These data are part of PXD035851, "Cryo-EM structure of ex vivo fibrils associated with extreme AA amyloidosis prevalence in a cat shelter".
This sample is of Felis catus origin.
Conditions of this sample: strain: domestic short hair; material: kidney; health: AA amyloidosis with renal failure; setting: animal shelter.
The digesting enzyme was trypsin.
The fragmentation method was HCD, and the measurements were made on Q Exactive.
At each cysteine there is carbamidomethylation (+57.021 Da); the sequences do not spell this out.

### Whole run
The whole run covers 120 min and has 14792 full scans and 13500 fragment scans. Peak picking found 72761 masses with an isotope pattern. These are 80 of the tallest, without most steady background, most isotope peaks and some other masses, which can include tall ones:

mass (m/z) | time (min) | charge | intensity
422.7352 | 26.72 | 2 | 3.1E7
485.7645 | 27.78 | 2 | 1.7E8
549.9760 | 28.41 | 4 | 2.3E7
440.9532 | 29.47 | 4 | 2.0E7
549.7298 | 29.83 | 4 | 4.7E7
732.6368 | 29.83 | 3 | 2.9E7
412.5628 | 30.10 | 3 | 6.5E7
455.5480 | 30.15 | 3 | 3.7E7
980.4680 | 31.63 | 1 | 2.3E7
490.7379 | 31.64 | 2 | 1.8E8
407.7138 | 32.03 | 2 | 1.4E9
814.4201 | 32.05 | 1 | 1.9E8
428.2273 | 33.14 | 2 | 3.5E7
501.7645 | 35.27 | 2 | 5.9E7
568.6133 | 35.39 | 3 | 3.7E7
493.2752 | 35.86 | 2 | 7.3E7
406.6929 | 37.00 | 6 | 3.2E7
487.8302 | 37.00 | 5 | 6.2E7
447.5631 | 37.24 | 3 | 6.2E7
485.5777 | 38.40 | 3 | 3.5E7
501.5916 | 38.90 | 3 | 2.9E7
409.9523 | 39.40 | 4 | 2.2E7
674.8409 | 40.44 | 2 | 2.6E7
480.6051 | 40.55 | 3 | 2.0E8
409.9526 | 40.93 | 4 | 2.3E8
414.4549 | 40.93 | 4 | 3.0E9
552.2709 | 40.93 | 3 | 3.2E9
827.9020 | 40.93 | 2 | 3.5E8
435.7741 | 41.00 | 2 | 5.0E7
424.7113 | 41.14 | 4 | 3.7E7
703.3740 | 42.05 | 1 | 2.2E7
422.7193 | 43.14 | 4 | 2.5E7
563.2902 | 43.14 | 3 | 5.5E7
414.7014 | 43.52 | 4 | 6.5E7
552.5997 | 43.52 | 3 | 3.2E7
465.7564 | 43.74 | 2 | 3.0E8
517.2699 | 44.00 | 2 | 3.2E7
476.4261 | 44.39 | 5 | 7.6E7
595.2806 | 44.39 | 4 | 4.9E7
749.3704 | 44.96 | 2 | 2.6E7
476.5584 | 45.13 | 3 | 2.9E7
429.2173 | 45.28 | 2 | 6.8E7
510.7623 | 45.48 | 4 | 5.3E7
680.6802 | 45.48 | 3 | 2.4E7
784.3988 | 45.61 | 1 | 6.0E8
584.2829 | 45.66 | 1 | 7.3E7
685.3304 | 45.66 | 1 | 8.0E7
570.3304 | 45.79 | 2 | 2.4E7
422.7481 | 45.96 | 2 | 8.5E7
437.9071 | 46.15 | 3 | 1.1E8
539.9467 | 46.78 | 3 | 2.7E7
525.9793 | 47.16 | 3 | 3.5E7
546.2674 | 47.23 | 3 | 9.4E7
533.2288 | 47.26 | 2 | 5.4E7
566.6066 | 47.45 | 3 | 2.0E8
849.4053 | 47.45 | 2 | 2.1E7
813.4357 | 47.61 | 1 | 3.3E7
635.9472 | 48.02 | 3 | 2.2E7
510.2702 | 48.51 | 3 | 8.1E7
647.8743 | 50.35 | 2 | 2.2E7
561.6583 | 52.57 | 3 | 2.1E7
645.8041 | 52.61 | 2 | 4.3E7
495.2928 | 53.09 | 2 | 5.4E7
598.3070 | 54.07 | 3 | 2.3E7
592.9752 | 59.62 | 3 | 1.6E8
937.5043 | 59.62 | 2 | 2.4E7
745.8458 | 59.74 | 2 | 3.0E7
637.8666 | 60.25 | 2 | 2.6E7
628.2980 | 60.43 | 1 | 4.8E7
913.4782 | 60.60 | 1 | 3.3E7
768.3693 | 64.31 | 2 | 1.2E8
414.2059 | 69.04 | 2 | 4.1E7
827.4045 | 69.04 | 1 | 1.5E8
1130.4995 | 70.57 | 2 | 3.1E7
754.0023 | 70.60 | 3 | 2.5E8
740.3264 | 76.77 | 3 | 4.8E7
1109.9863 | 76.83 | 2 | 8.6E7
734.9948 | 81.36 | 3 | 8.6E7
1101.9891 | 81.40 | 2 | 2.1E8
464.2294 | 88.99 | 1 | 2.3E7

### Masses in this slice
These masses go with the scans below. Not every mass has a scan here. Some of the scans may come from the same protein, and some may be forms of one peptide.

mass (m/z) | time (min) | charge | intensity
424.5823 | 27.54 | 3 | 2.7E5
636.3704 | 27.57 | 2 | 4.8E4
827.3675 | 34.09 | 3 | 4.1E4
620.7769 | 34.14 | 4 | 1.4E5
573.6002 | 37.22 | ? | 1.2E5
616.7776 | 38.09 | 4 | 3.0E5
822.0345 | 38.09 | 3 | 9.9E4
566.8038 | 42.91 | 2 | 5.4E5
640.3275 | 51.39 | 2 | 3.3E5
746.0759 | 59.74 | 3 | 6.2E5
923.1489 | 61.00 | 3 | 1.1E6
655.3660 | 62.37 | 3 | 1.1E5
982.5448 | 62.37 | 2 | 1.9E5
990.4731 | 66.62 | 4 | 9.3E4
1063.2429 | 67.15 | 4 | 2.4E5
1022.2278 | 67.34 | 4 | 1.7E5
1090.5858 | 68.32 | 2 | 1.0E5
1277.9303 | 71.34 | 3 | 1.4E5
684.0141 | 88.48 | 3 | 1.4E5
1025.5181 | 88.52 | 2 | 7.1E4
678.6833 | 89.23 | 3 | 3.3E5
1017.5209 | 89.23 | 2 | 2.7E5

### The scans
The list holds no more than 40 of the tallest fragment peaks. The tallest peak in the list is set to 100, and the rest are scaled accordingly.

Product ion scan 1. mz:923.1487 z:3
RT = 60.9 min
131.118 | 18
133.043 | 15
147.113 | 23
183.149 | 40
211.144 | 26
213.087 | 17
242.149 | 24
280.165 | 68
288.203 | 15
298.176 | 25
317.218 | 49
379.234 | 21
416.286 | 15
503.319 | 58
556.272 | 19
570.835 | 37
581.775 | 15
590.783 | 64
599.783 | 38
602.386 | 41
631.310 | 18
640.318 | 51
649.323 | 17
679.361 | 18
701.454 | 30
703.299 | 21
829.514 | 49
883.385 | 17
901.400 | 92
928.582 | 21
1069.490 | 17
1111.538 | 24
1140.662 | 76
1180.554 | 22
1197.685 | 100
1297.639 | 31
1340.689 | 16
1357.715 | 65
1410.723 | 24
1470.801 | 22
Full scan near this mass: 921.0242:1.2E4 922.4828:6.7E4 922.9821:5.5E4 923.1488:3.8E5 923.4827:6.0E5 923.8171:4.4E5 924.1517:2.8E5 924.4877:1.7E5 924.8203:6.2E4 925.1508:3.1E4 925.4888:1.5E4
Leading candidate: SDTQRDPTPLSVLCGPDVQVVSVGIK
Confidence in the match: 0.99
Ion assignments:
131.118 | 18 <unknown>
133.043 | 15 <immonium C(cam)>
147.113 | 23 <y1>
183.149 | 40 <PL-CO internal>
211.144 | 26 <PL internal>
213.087 | 17 <DP internal>
242.149 | 24 <unknown>
280.165 | 68 <PLS-H2O internal>
288.203 | 15 <unknown>
298.176 | 25 <PLS internal>
317.218 | 49 <y3>
379.234 | 21 <unknown>
416.286 | 15 <y4>
503.319 | 58 <y5>
556.272 | 19 <b10^2+>
570.835 | 37 <y11^2+>
581.775 | 15 <unknown>
590.783 | 64 <b11-H2O^2+>
599.783 | 38 <b11^2+>
602.386 | 41 <y6>
631.310 | 18 <unknown>
640.318 | 51 <b12-H2O^2+>
649.323 | 17 <b12^2+>
679.361 | 18 <y13^2+>
701.454 | 30 <y7>
703.299 | 21 <b6>
829.514 | 49 <y8>
883.385 | 17 <b8-H2O>
901.400 | 92 <b8>
928.582 | 21 <y9>
1069.490 | 17 <unknown>
1111.538 | 24 <b10>
1140.662 | 76 <y11>
1180.554 | 22 <b11-H2O>
1197.685 | 100 <y12>
1297.639 | 31 <b12>
1340.689 | 16 <unknown>
1357.715 | 65 <y13>
1410.723 | 24 <b13>
1470.801 | 22 <y14>

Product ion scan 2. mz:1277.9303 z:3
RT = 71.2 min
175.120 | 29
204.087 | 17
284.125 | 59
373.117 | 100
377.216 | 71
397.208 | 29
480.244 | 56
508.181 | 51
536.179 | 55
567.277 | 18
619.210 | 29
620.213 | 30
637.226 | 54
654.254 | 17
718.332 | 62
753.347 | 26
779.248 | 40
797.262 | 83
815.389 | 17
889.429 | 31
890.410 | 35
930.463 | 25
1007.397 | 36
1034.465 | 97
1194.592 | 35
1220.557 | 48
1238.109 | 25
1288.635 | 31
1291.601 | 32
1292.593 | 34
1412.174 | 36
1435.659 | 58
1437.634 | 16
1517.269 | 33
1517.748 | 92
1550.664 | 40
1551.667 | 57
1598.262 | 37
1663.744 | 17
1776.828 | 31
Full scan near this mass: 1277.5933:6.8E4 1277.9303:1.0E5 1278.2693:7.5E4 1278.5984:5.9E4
Leading candidate: CPDYTCPITFTSPADITILLDGSASVGSHNFDTTR picked at isotope +2
Confidence in the match: 0.99
Ion assignments:
175.120 | 29 <y1>
204.087 | 17 <unknown>
284.125 | 59 <PAD internal>
373.117 | 100 <b3>
377.216 | 71 <y3>
397.208 | 29 <PADI internal>
480.244 | 56 <unknown>
508.181 | 51 <a4>
536.179 | 55 <b4>
567.277 | 18 <y10^2+>
619.210 | 29 <b5-H2O>
620.213 | 30 <b5-H2O iso1>
637.226 | 54 <b5>
654.254 | 17 <unknown>
718.332 | 62 <y14^2+>
753.347 | 26 <y6>
779.248 | 40 <b6-H2O>
797.262 | 83 <b6>
815.389 | 17 <unknown>
889.429 | 31 <unknown>
890.410 | 35 <y7>
930.463 | 25 <unknown>
1007.397 | 36 <b8>
1034.465 | 97 <y9>
1194.592 | 35 <unknown>
1220.557 | 48 <y11>
1238.109 | 25 <unknown>
1288.635 | 31 <unknown>
1291.601 | 32 <y12>
1292.593 | 34 <y12 iso1>
1412.174 | 36 <y27^2+>
1435.659 | 58 <y14>
1437.634 | 16 <unknown>
1517.269 | 33 <y29^2+>
1517.748 | 92 <unknown>
1550.664 | 40 <y15>
1551.667 | 57 <y15 iso1>
1598.262 | 37 <unknown>
1663.744 | 17 <y16>
1776.828 | 31 <y17>

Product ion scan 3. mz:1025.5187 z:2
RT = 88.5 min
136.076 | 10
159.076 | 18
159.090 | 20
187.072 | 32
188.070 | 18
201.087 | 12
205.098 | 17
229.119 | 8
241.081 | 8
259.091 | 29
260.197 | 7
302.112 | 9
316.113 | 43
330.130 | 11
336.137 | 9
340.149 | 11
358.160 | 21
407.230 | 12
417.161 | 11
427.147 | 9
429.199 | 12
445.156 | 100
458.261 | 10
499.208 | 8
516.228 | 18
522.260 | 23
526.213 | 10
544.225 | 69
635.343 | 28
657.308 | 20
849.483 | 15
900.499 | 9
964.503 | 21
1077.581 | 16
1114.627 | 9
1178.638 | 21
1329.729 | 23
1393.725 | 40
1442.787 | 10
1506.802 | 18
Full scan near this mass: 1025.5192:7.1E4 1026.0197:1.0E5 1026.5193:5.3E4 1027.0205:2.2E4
Leading candidate: DAEEVISQTIDTIIDM(+15.99)IK
Confidence in the match: 0.99
Ion assignments:
136.076 | 10 <unknown>
159.076 | 18 <a2>
159.090 | 20 <unknown>
187.072 | 32 <b2>
188.070 | 18 <unknown>
201.087 | 12 <AE internal>
205.098 | 17 <unknown>
229.119 | 8 <EV internal>
241.081 | 8 <EE-H2O internal>
259.091 | 29 <EE internal>
260.197 | 7 <y2>
302.112 | 9 <unknown>
316.113 | 43 <b3>
330.130 | 11 <AEE internal>
336.137 | 9 <unknown>
340.149 | 11 <EEV-H2O internal>
358.160 | 21 <EEV internal>
407.230 | 12 <y3>
417.161 | 11 <a4>
427.147 | 9 <b4-H2O>
429.199 | 12 <AEEV internal>
445.156 | 100 <b4>
458.261 | 10 <y4-CH4SO>
499.208 | 8 <unknown>
516.228 | 18 <a5>
522.260 | 23 <y4>
526.213 | 10 <b5-H2O>
544.225 | 69 <b5>
635.343 | 28 <y5>
657.308 | 20 <b6>
849.483 | 15 <y7>
900.499 | 9 <y8-CH4SO>
964.503 | 21 <y8>
1077.581 | 16 <y9>
1114.627 | 9 <unknown>
1178.638 | 21 <y10>
1329.729 | 23 <y12-CH4SO>
1393.725 | 40 <y12>
1442.787 | 10 <unknown>
1506.802 | 18 <y13>

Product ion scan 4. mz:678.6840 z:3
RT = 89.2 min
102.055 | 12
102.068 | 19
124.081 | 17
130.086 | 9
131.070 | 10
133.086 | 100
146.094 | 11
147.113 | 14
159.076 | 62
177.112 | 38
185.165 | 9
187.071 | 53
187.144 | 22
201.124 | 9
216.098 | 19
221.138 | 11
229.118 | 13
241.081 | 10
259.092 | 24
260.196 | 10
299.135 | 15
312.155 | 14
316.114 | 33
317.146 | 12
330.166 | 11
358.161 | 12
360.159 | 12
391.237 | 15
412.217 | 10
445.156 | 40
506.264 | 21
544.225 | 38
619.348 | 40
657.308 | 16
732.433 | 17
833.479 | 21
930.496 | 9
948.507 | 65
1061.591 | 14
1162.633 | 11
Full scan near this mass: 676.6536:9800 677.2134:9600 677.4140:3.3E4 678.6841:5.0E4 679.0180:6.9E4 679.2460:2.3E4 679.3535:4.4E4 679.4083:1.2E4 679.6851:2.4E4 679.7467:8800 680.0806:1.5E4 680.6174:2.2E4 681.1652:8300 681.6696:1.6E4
Against scan 3, this peptide measures about 15.99 Da lighter. The peaks in common include scan 3's b2, b3, b4, b5, b6 and y2. Moved by the same mass: that scan's y3 to 391.237, y4 to 506.264, y5 to 619.348, y7 to 833.479, y8 to 948.507.
Leading candidate: DAEEVISQTIDTIIDMIK
Confidence in the match: 0.99
Ion assignments:
102.055 | 12 <immonium E>
102.068 | 19 <unknown>
124.081 | 17 <unknown>
130.086 | 9 <y1-NH3>
131.070 | 10 <unknown>
133.086 | 100 <unknown>
146.094 | 11 <unknown>
147.113 | 14 <y1>
159.076 | 62 <a2>
177.112 | 38 <unknown>
185.165 | 9 <unknown>
187.071 | 53 <b2>
187.144 | 22 <unknown>
201.124 | 9 <IS internal>
216.098 | 19 <SQ internal>
221.138 | 11 <unknown>
229.118 | 13 <EV internal>
241.081 | 10 <EE-H2O internal>
259.092 | 24 <EE internal>
260.196 | 10 <y2>
299.135 | 15 <SQT-H2O internal>
312.155 | 14 <TID-H2O internal>
316.114 | 33 <b3>
317.146 | 12 <SQT internal>
330.166 | 11 <TID internal>
358.161 | 12 <EEV internal>
360.159 | 12 <IDM internal>
391.237 | 15 <y3>
412.217 | 10 <unknown>
445.156 | 40 <b4>
506.264 | 21 <y4>
544.225 | 38 <b5>
619.348 | 40 <y5>
657.308 | 16 <b6>
732.433 | 17 <y6>
833.479 | 21 <y7>
930.496 | 9 <y8-H2O>
948.507 | 65 <y8>
1061.591 | 14 <y9>
1162.633 | 11 <y10>

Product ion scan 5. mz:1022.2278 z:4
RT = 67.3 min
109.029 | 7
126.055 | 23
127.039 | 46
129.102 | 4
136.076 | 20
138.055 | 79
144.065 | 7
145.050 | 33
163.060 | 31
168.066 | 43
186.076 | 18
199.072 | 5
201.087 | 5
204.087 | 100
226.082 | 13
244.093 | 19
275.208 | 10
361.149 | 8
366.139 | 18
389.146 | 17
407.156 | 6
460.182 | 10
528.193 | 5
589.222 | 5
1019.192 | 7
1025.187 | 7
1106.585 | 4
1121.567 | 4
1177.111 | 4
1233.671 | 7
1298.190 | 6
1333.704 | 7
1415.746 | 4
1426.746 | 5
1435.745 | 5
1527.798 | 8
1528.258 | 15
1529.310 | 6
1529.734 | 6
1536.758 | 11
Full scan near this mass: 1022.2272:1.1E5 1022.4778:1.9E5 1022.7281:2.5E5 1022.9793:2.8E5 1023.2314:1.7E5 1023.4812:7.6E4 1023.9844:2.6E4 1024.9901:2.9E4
Leading candidate: unknown

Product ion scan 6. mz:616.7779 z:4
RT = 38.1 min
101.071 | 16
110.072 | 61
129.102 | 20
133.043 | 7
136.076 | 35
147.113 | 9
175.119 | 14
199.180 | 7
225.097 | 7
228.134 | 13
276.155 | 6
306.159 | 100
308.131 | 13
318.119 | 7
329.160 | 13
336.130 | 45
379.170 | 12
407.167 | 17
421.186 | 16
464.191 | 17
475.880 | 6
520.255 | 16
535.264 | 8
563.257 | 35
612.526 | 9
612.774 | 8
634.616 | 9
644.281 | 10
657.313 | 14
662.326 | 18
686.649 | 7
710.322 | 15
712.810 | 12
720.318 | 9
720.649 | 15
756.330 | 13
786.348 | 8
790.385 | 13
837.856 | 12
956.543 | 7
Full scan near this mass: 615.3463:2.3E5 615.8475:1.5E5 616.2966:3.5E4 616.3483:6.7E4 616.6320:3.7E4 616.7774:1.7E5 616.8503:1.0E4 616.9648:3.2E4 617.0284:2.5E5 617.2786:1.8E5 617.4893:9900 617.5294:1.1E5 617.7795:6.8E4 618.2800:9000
Leading candidate: (-17.03)-QSHAGVVQYSHNQMQEHVDMR
Confidence in the match: 0.99
Ion assignments:
101.071 | 16 <immonium Q>
110.072 | 61 <immonium H>
129.102 | 20 <unknown>
133.043 | 7 <unknown>
136.076 | 35 <immonium Y>
147.113 | 9 <unknown>
175.119 | 14 <y1>
199.180 | 7 <unknown>
225.097 | 7 <SH internal>
228.134 | 13 <VQ internal>
276.155 | 6 <unknown>
306.159 | 100 <y2>
308.131 | 13 <unknown>
318.119 | 7 <b3-H2O>
329.160 | 13 <y5^2+>
336.130 | 45 <b3>
379.170 | 12 <a4>
407.167 | 17 <b4>
421.186 | 16 <y3>
464.191 | 17 <b5>
475.880 | 6 <unknown>
520.255 | 16 <y4>
535.264 | 8 <a6>
563.257 | 35 <b6>
612.526 | 9 <prec-NH3^4+>
612.774 | 8 <prec-NH3^4+ iso1>
634.616 | 9 <y15^3+>
644.281 | 10 <y10^2+>
657.313 | 14 <y5>
662.326 | 18 <b7>
686.649 | 7 <y17^3+>
710.322 | 15 <b13^2+>
712.810 | 12 <y11^2+>
720.318 | 9 <b19^3+>
720.649 | 15 <b19^3+ iso1>
756.330 | 13 <y12^2+>
786.348 | 8 <y6>
790.385 | 13 <b8>
837.856 | 12 <y13^2+>
956.543 | 7 <unknown>

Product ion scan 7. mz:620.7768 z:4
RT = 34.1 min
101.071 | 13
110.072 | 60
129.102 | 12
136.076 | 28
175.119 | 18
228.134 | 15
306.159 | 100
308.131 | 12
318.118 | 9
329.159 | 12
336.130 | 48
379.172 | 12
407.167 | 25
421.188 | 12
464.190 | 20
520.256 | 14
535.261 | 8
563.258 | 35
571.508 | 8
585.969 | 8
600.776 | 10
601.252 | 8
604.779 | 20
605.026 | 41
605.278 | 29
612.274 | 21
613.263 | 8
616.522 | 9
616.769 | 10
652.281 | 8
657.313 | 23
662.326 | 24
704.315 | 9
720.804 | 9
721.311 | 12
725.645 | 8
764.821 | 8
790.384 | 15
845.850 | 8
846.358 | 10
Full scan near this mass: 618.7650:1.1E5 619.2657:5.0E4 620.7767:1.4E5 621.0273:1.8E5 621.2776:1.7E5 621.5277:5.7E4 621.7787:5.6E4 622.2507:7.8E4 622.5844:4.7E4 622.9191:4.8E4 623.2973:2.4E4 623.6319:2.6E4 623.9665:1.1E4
Relative to scan 6, the neutral mass is about 16.00 Da heavier. Shared peaks include scan 6's b7, b8, y1, y2, y3, y4, y5 and y5^2+. Shifted by that mass, divided by the ion's charge: scan 6's b19^3+ to 725.645, y10^2+ to 652.281, y11^2+ to 720.804, y13^2+ to 845.850.
Leading candidate: (-17.03)-QSHAGVVQYSHNQM(+15.99)QEHVDMR
Confidence in the match: 0.99
Ion assignments:
101.071 | 13 <immonium Q>
110.072 | 60 <immonium H>
129.102 | 12 <unknown>
136.076 | 28 <immonium Y>
175.119 | 18 <y1>
228.134 | 15 <VQ internal>
306.159 | 100 <y2>
308.131 | 12 <a3>
318.118 | 9 <b3-H2O>
329.159 | 12 <y5^2+>
336.130 | 48 <b3>
379.172 | 12 <a4>
407.167 | 25 <b4>
421.188 | 12 <y3>
464.190 | 20 <b5>
520.256 | 14 <y4>
535.261 | 8 <a6>
563.258 | 35 <b6>
571.508 | 8 <unknown>
585.969 | 8 <unknown>
600.776 | 10 <unknown>
601.252 | 8 <unknown>
604.779 | 20 <prec-CH4SO^4+>
605.026 | 41 <prec-CH4SO^4+ iso1>
605.278 | 29 <prec-CH4SO^4+ iso2>
612.274 | 21 <unknown>
613.263 | 8 <unknown>
616.522 | 9 <prec-NH3^4+>
616.769 | 10 <prec-NH3^4+ iso1>
652.281 | 8 <y10^2+>
657.313 | 23 <y5>
662.326 | 24 <b7>
704.315 | 9 <unknown>
720.804 | 9 <y11^2+>
721.311 | 12 <y11^2+ iso1>
725.645 | 8 <b19^3+>
764.821 | 8 <unknown>
790.384 | 15 <b8>
845.850 | 8 <y13^2+>
846.358 | 10 <y13^2+ iso1>

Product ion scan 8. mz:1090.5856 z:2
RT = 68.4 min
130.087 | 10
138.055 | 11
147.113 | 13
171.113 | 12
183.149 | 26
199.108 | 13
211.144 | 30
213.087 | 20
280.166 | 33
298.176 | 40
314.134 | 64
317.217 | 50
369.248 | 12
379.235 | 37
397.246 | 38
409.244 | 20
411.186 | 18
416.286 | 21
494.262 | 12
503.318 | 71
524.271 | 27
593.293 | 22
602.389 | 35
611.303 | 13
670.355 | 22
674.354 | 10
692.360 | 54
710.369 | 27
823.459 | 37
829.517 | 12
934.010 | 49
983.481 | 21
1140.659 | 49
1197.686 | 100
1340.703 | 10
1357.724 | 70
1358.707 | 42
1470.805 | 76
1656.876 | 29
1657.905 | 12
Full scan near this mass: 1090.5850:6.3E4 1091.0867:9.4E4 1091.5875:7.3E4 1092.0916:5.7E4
Compared with scan 1, this peptide measures about 587.27 Da lighter. The peaks in common include scan 1's y4, y5, y6, y8, y11, y12, y13 and y14. Shifted by that mass: that scan's b8 to 314.134 (b3 here), b10 to 524.271 (b5 here), b12 to 710.369 (b7 here), b13 to 823.459 (b8 here).
Leading candidate: DPTPLSVLCGPDVQVVSVGIK
Confidence in the match: 0.99
Ion assignments:
130.087 | 10 <y1-NH3>
138.055 | 11 <unknown>
147.113 | 13 <y1>
171.113 | 12 <GI internal>
183.149 | 26 <PL-CO internal>
199.108 | 13 <PT internal>
211.144 | 30 <PL internal>
213.087 | 20 <b2>
280.166 | 33 <PLS-H2O internal>
298.176 | 40 <PLS internal>
314.134 | 64 <b3>
317.217 | 50 <y3>
369.248 | 12 <unknown>
379.235 | 37 <unknown>
397.246 | 38 <PLSV internal>
409.244 | 20 <PTPL internal>
411.186 | 18 <b4>
416.286 | 21 <y4>
494.262 | 12 <unknown>
503.318 | 71 <y5>
524.271 | 27 <b5>
593.293 | 22 <b6-H2O>
602.389 | 35 <y6>
611.303 | 13 <b6>
670.355 | 22 <y13-H2O^2+>
674.354 | 10 <unknown>
692.360 | 54 <b7-H2O>
710.369 | 27 <b7>
823.459 | 37 <b8>
829.517 | 12 <y8>
934.010 | 49 <y18^2+>
983.481 | 21 <b9>
1140.659 | 49 <y11>
1197.686 | 100 <y12>
1340.703 | 10 <y13-NH3>
1357.724 | 70 <y13>
1358.707 | 42 <unknown>
1470.805 | 76 <y14>
1656.876 | 29 <y16>
1657.905 | 12 <unknown>

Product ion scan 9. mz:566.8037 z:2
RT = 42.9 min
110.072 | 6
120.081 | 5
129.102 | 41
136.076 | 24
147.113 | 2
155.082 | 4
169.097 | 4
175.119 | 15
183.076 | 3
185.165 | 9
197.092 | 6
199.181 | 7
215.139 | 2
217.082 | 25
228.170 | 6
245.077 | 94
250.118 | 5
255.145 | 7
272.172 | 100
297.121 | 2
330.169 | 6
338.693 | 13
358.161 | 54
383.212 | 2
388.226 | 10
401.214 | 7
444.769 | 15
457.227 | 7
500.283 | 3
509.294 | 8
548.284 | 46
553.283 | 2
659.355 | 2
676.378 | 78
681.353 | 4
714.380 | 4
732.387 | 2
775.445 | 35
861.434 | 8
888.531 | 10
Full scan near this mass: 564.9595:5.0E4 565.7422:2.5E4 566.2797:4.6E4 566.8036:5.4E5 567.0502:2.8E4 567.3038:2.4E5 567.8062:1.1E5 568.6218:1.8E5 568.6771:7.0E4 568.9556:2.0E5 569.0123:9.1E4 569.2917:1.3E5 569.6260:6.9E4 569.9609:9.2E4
Leading candidate: DELVKFEPR
Confidence in the match: 0.99
Ion assignments:
110.072 | 6 <unknown>
120.081 | 5 <immonium F>
129.102 | 41 <unknown>
136.076 | 24 <unknown>
147.113 | 2 <unknown>
155.082 | 4 <unknown>
169.097 | 4 <unknown>
175.119 | 15 <y1>
183.076 | 3 <unknown>
185.165 | 9 <unknown>
197.092 | 6 <unknown>
199.181 | 7 <unknown>
215.139 | 2 <unknown>
217.082 | 25 <a2>
228.170 | 6 <VK internal>
245.077 | 94 <b2>
250.118 | 5 <unknown>
255.145 | 7 <y2-NH3>
272.172 | 100 <y2>
297.121 | 2 <unknown>
330.169 | 6 <a3>
338.693 | 13 <y5^2+>
358.161 | 54 <b3>
383.212 | 2 <unknown>
388.226 | 10 <y6^2+>
401.214 | 7 <y3>
444.769 | 15 <y7^2+>
457.227 | 7 <b4>
500.283 | 3 <y8-H2O^2+>
509.294 | 8 <y8^2+>
548.284 | 46 <y4>
553.283 | 2 <unknown>
659.355 | 2 <y5-NH3>
676.378 | 78 <y5>
681.353 | 4 <unknown>
714.380 | 4 <b6-H2O>
732.387 | 2 <b6>
775.445 | 35 <y6>
861.434 | 8 <b7>
888.531 | 10 <y7>

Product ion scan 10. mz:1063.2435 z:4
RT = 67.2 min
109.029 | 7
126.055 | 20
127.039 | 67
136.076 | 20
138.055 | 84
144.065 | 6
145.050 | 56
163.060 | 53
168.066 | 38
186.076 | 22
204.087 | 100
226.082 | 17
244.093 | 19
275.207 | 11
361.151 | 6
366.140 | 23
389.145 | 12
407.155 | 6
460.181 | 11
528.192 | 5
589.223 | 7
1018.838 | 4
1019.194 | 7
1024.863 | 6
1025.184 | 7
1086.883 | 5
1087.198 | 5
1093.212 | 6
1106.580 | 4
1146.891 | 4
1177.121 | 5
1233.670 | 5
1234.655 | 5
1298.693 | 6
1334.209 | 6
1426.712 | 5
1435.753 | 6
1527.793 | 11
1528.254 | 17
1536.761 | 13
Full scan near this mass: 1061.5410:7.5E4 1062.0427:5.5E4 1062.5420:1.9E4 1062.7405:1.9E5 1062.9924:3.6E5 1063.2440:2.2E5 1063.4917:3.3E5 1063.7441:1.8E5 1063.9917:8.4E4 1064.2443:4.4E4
Leading candidate: unassigned

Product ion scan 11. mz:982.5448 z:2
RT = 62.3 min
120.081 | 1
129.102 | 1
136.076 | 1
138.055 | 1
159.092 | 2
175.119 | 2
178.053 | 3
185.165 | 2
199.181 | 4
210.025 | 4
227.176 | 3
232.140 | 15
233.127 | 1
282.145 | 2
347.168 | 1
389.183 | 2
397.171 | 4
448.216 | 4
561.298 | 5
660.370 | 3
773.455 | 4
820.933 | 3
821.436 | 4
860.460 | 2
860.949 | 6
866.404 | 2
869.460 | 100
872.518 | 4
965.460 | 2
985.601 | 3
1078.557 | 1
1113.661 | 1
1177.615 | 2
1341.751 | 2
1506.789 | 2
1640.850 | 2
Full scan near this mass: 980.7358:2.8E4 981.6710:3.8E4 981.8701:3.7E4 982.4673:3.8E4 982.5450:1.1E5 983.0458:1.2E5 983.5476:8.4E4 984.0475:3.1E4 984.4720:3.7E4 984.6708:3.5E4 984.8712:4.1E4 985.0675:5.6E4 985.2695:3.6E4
Leading candidate: LLPPSDNNQIVLVITDGR
Confidence in the match: 0.99
Ion assignments:
120.081 | 1 <unknown>
129.102 | 1 <unknown>
136.076 | 1 <unknown>
138.055 | 1 <unknown>
159.092 | 2 <unknown>
175.119 | 2 <y1>
178.053 | 3 <unknown>
185.165 | 2 <unknown>
199.181 | 4 <a2>
210.025 | 4 <unknown>
227.176 | 3 <b2>
232.140 | 15 <y2>
233.127 | 1 <unknown>
282.145 | 2 <PPS internal>
347.168 | 1 <y3>
389.183 | 2 <unknown>
397.171 | 4 <PPSD internal>
448.216 | 4 <y4>
561.298 | 5 <y5>
660.370 | 3 <y6>
773.455 | 4 <y7>
820.933 | 3 <y15^2+>
821.436 | 4 <y15^2+ iso1>
860.460 | 2 <y16-H2O^2+>
860.949 | 6 <y16-NH3^2+>
866.404 | 2 <unknown>
869.460 | 100 <y16^2+>
872.518 | 4 <y8>
965.460 | 2 <unknown>
985.601 | 3 <y9>
1078.557 | 1 <unknown>
1113.661 | 1 <y10>
1177.615 | 2 <unknown>
1341.751 | 2 <y12>
1506.789 | 2 <unknown>
1640.850 | 2 <y15>

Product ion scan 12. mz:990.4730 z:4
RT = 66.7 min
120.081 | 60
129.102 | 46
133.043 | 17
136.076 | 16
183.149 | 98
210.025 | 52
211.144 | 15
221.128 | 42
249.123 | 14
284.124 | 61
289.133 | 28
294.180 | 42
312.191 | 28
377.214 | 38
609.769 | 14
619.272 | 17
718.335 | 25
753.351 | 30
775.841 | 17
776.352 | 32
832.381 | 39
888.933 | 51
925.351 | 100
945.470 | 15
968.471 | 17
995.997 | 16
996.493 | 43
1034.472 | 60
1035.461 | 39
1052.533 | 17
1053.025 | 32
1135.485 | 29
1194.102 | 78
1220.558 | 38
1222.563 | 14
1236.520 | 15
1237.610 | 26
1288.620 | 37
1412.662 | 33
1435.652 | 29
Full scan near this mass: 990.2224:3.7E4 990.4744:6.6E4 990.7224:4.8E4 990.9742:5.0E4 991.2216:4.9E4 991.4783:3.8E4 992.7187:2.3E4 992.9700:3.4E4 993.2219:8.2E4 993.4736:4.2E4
Leading candidate: KCPDYTCPITFTSPADITILLDGSASVGSHNFDTTR picked at isotope +1
Confidence in the match: 0.90
Ion assignments:
120.081 | 60 <immonium F>
129.102 | 46 <unknown>
133.043 | 17 <immonium C(cam)>
136.076 | 16 <immonium Y>
183.149 | 98 <PI-CO internal>
210.025 | 52 <unknown>
211.144 | 15 <PI internal>
221.128 | 42 <TF-CO internal>
249.123 | 14 <TF internal>
284.124 | 61 <PAD internal>
289.133 | 28 <b2>
294.180 | 42 <PIT-H2O internal>
312.191 | 28 <PIT internal>
377.214 | 38 <y3>
609.769 | 14 <b10-H2O^2+>
619.272 | 17 <unknown>
718.335 | 25 <y14^2+>
753.351 | 30 <y6>
775.841 | 17 <y15^2+>
776.352 | 32 <unknown>
832.381 | 39 <y16^2+>
888.933 | 51 <y17^2+>
925.351 | 100 <b7>
945.470 | 15 <y18^2+>
968.471 | 17 <unknown>
995.997 | 16 <y19^2+>
996.493 | 43 <y19^2+ iso1>
1034.472 | 60 <y9>
1035.461 | 39 <unknown>
1052.533 | 17 <y20^2+>
1053.025 | 32 <unknown>
1135.485 | 29 <b9>
1194.102 | 78 <y23^2+>
1220.558 | 38 <y11>
1222.563 | 14 <unknown>
1236.520 | 15 <b10>
1237.610 | 26 <y24^2+>
1288.620 | 37 <unknown>
1412.662 | 33 <unknown>
1435.652 | 29 <y14>

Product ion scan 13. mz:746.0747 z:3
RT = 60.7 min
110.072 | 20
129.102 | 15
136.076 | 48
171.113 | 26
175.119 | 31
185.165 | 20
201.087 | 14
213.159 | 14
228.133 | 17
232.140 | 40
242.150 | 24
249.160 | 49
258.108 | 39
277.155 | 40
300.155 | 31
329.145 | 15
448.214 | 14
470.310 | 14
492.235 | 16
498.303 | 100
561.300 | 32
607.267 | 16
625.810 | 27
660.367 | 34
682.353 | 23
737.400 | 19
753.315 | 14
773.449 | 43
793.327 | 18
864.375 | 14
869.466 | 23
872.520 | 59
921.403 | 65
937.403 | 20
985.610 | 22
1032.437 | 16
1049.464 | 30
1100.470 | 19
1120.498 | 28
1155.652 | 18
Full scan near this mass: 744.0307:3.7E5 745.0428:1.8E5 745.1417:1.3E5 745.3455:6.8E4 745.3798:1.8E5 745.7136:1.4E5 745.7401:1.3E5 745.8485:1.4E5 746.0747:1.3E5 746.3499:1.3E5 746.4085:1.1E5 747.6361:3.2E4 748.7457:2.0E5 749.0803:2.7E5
Leading candidate: DRLLPPSDNNQIVLVITDGR picked at isotope +1
Confidence in the match: 0.90
Ion assignments:
110.072 | 20 <unknown>
129.102 | 15 <unknown>
136.076 | 48 <unknown>
171.113 | 26 <unknown>
175.119 | 31 <y1>
185.165 | 20 <unknown>
201.087 | 14 <unknown>
213.159 | 14 <unknown>
228.133 | 17 <unknown>
232.140 | 40 <y2>
242.150 | 24 <unknown>
249.160 | 49 <unknown>
258.108 | 39 <unknown>
277.155 | 40 <unknown>
300.155 | 31 <unknown>
329.145 | 15 <unknown>
448.214 | 14 <y4>
470.310 | 14 <a4>
492.235 | 16 <unknown>
498.303 | 100 <b4>
561.300 | 32 <y5>
607.267 | 16 <unknown>
625.810 | 27 <b11^2+>
660.367 | 34 <y6>
682.353 | 23 <b12^2+>
737.400 | 19 <unknown>
753.315 | 14 <unknown>
773.449 | 43 <y7>
793.327 | 18 <unknown>
864.375 | 14 <unknown>
869.466 | 23 <y16^2+>
872.520 | 59 <y8>
921.403 | 65 <unknown>
937.403 | 20 <unknown>
985.610 | 22 <y9>
1032.437 | 16 <unknown>
1049.464 | 30 <unknown>
1100.470 | 19 <unknown>
1120.498 | 28 <unknown>
1155.652 | 18 <unknown>

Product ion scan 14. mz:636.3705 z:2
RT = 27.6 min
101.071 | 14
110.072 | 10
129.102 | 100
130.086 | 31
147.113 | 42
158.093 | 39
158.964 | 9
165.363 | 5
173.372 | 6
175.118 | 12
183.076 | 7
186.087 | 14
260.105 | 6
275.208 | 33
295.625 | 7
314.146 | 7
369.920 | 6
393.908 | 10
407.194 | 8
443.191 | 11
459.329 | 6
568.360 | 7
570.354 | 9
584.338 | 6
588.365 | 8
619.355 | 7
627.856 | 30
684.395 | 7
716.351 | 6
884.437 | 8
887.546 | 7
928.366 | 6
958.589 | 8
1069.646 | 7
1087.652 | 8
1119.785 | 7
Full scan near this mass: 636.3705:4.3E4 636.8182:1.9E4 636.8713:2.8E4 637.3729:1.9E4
Leading candidate: NAQELKEAIKK
Confidence in the match: 0.99
Ion assignments:
101.071 | 14 <immonium Q>
110.072 | 10 <unknown>
129.102 | 100 <y1-H2O>
130.086 | 31 <y1-NH3>
147.113 | 42 <y1>
158.093 | 39 <a2>
158.964 | 9 <unknown>
165.363 | 5 <unknown>
173.372 | 6 <unknown>
175.118 | 12 <unknown>
183.076 | 7 <unknown>
186.087 | 14 <b2>
260.105 | 6 <unknown>
275.208 | 33 <y2>
295.625 | 7 <unknown>
314.146 | 7 <b3>
369.920 | 6 <unknown>
393.908 | 10 <unknown>
407.194 | 8 <unknown>
443.191 | 11 <b4>
459.329 | 6 <y4>
568.360 | 7 <unknown>
570.354 | 9 <unknown>
584.338 | 6 <unknown>
588.365 | 8 <y5>
619.355 | 7 <unknown>
627.856 | 30 <prec-NH3^2+>
684.395 | 7 <unknown>
716.351 | 6 <unknown>
884.437 | 8 <unknown>
887.546 | 7 <unknown>
928.366 | 6 <unknown>
958.589 | 8 <y8>
1069.646 | 7 <unknown>
1087.652 | 8 <unknown>
1119.785 | 7 <unknown>

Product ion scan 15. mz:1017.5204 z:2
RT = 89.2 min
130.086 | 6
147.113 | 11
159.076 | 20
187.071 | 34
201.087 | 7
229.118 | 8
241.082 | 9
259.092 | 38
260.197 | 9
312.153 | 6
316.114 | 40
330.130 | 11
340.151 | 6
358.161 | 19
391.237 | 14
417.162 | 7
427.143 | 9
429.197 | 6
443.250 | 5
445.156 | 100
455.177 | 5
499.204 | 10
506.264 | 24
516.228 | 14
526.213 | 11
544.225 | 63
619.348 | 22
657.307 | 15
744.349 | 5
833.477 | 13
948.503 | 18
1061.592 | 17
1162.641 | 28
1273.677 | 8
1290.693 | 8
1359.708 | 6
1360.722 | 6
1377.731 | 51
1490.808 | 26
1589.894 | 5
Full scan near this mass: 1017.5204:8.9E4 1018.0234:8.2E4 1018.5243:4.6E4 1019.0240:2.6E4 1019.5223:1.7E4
Same neutral mass as scan 4, at another charge and at about the same time. The peaks in common include scan 4's y2, y3, y4, y5, y7, y8, y9 and y10.
Leading candidate: DAEEVISQTIDTIIDMIK
Confidence in the match: 0.99
Ion assignments:
130.086 | 6 <y1-NH3>
147.113 | 11 <y1>
159.076 | 20 <a2>
187.071 | 34 <b2>
201.087 | 7 <AE internal>
229.118 | 8 <EV internal>
241.082 | 9 <EE-H2O internal>
259.092 | 38 <EE internal>
260.197 | 9 <y2>
312.153 | 6 <unknown>
316.114 | 40 <b3>
330.130 | 11 <AEE internal>
340.151 | 6 <EEV-H2O internal>
358.161 | 19 <EEV internal>
391.237 | 14 <y3>
417.162 | 7 <a4>
427.143 | 9 <b4-H2O>
429.197 | 6 <AEEV internal>
443.250 | 5 <IDTI internal>
445.156 | 100 <b4>
455.177 | 5 <unknown>
499.204 | 10 <unknown>
506.264 | 24 <y4>
516.228 | 14 <a5>
526.213 | 11 <b5-H2O>
544.225 | 63 <b5>
619.348 | 22 <y5>
657.307 | 15 <b6>
744.349 | 5 <unknown>
833.477 | 13 <y7>
948.503 | 18 <y8>
1061.592 | 17 <y9>
1162.641 | 28 <y10>
1273.677 | 8 <y11-NH3>
1290.693 | 8 <y11>
1359.708 | 6 <y12-H2O>
1360.722 | 6 <y12-H2O iso1>
1377.731 | 51 <y12>
1490.808 | 26 <y13>
1589.894 | 5 <y14>

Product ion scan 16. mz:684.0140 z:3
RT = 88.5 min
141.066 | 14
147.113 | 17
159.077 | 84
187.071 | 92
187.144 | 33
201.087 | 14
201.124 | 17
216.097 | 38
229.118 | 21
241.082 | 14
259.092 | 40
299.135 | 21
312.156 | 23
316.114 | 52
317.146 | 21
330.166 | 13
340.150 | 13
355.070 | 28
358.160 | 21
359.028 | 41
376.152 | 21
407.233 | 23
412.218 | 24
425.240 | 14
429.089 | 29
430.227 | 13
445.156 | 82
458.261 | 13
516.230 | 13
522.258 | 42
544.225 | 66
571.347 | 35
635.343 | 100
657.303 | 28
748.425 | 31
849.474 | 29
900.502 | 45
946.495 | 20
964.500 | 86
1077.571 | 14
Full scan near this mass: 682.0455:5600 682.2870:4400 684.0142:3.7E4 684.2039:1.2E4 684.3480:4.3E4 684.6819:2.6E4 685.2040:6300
Same neutral mass as scan 3, at another charge and at about the same time. The peaks in common include scan 3's b4, b5, b6, y3, y4, y5, y7 and y8.
Leading candidate: DAEEVISQTIDTIIDM(+15.99)IK
Confidence in the match: 0.99
Ion assignments:
141.066 | 14 <unknown>
147.113 | 17 <y1>
159.077 | 84 <a2>
187.071 | 92 <b2>
187.144 | 33 <unknown>
201.087 | 14 <AE internal>
201.124 | 17 <IS internal>
216.097 | 38 <SQ internal>
229.118 | 21 <EV internal>
241.082 | 14 <EE-H2O internal>
259.092 | 40 <EE internal>
299.135 | 21 <SQT-H2O internal>
312.156 | 23 <TID-H2O internal>
316.114 | 52 <b3>
317.146 | 21 <SQT internal>
330.166 | 13 <TID internal>
340.150 | 13 <EEV-H2O internal>
355.070 | 28 <unknown>
358.160 | 21 <EEV internal>
359.028 | 41 <unknown>
376.152 | 21 <IDM(+15.99) internal>
407.233 | 23 <y3>
412.218 | 24 <unknown>
425.240 | 14 <y7^2+>
429.089 | 29 <unknown>
430.227 | 13 <ISQT internal>
445.156 | 82 <b4>
458.261 | 13 <y4-CH4SO>
516.230 | 13 <a5>
522.258 | 42 <y4>
544.225 | 66 <b5>
571.347 | 35 <y5-CH4SO>
635.343 | 100 <y5>
657.303 | 28 <b6>
748.425 | 31 <y6>
849.474 | 29 <y7>
900.502 | 45 <y8-CH4SO>
946.495 | 20 <y8-H2O>
964.500 | 86 <y8>
1077.571 | 14 <unknown>

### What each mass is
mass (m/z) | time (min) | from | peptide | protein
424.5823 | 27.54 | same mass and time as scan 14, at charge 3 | NAQELKEAIKK | COL6A1
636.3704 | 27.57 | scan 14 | NAQELKEAIKK | COL6A1
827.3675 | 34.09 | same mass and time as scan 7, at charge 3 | (-17.03)-QSHAGVVQYSHNQM(+15.99)QEHVDMR | COL6A1
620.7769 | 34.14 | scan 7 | (-17.03)-QSHAGVVQYSHNQM(+15.99)QEHVDMR | COL6A1
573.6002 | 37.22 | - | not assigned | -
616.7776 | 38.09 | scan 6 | (-17.03)-QSHAGVVQYSHNQMQEHVDMR | COL6A1
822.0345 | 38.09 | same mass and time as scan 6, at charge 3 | (-17.03)-QSHAGVVQYSHNQMQEHVDMR | COL6A1
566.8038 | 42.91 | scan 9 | DELVKFEPR | COL6A1
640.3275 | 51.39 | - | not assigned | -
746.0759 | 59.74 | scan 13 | DRLLPPSDNNQIVLVITDGR picked at isotope +1 | COL6A1
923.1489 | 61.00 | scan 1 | SDTQRDPTPLSVLCGPDVQVVSVGIK | COL6A1
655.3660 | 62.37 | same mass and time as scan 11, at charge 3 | LLPPSDNNQIVLVITDGR | COL6A1
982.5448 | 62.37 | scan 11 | LLPPSDNNQIVLVITDGR | COL6A1
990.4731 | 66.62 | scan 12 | KCPDYTCPITFTSPADITILLDGSASVGSHNFDTTR picked at isotope +1 | COL6A1
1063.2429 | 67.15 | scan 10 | not assigned | -
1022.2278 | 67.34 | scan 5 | not assigned | -
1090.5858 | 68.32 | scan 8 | DPTPLSVLCGPDVQVVSVGIK | COL6A1
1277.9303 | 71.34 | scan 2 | CPDYTCPITFTSPADITILLDGSASVGSHNFDTTR picked at isotope +2 | COL6A1
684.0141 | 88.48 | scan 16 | DAEEVISQTIDTIIDM(+15.99)IK | COL6A1
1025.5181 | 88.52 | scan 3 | DAEEVISQTIDTIIDM(+15.99)IK | COL6A1
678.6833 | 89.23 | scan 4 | DAEEVISQTIDTIIDMIK | COL6A1
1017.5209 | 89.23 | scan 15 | DAEEVISQTIDTIIDMIK | COL6A1

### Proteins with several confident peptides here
- Scans 1, 2, 3, 4, 6, 7, 8, 9, 11, 12, 13, 14, 15 and 16: 10 peptides of VWFA domain-containing protein (COL6A1, A0ABI8AFY4). These scans cover residues 223-240, 648-677, 683-693, 712-757 and 813-848 of its 1027 residues.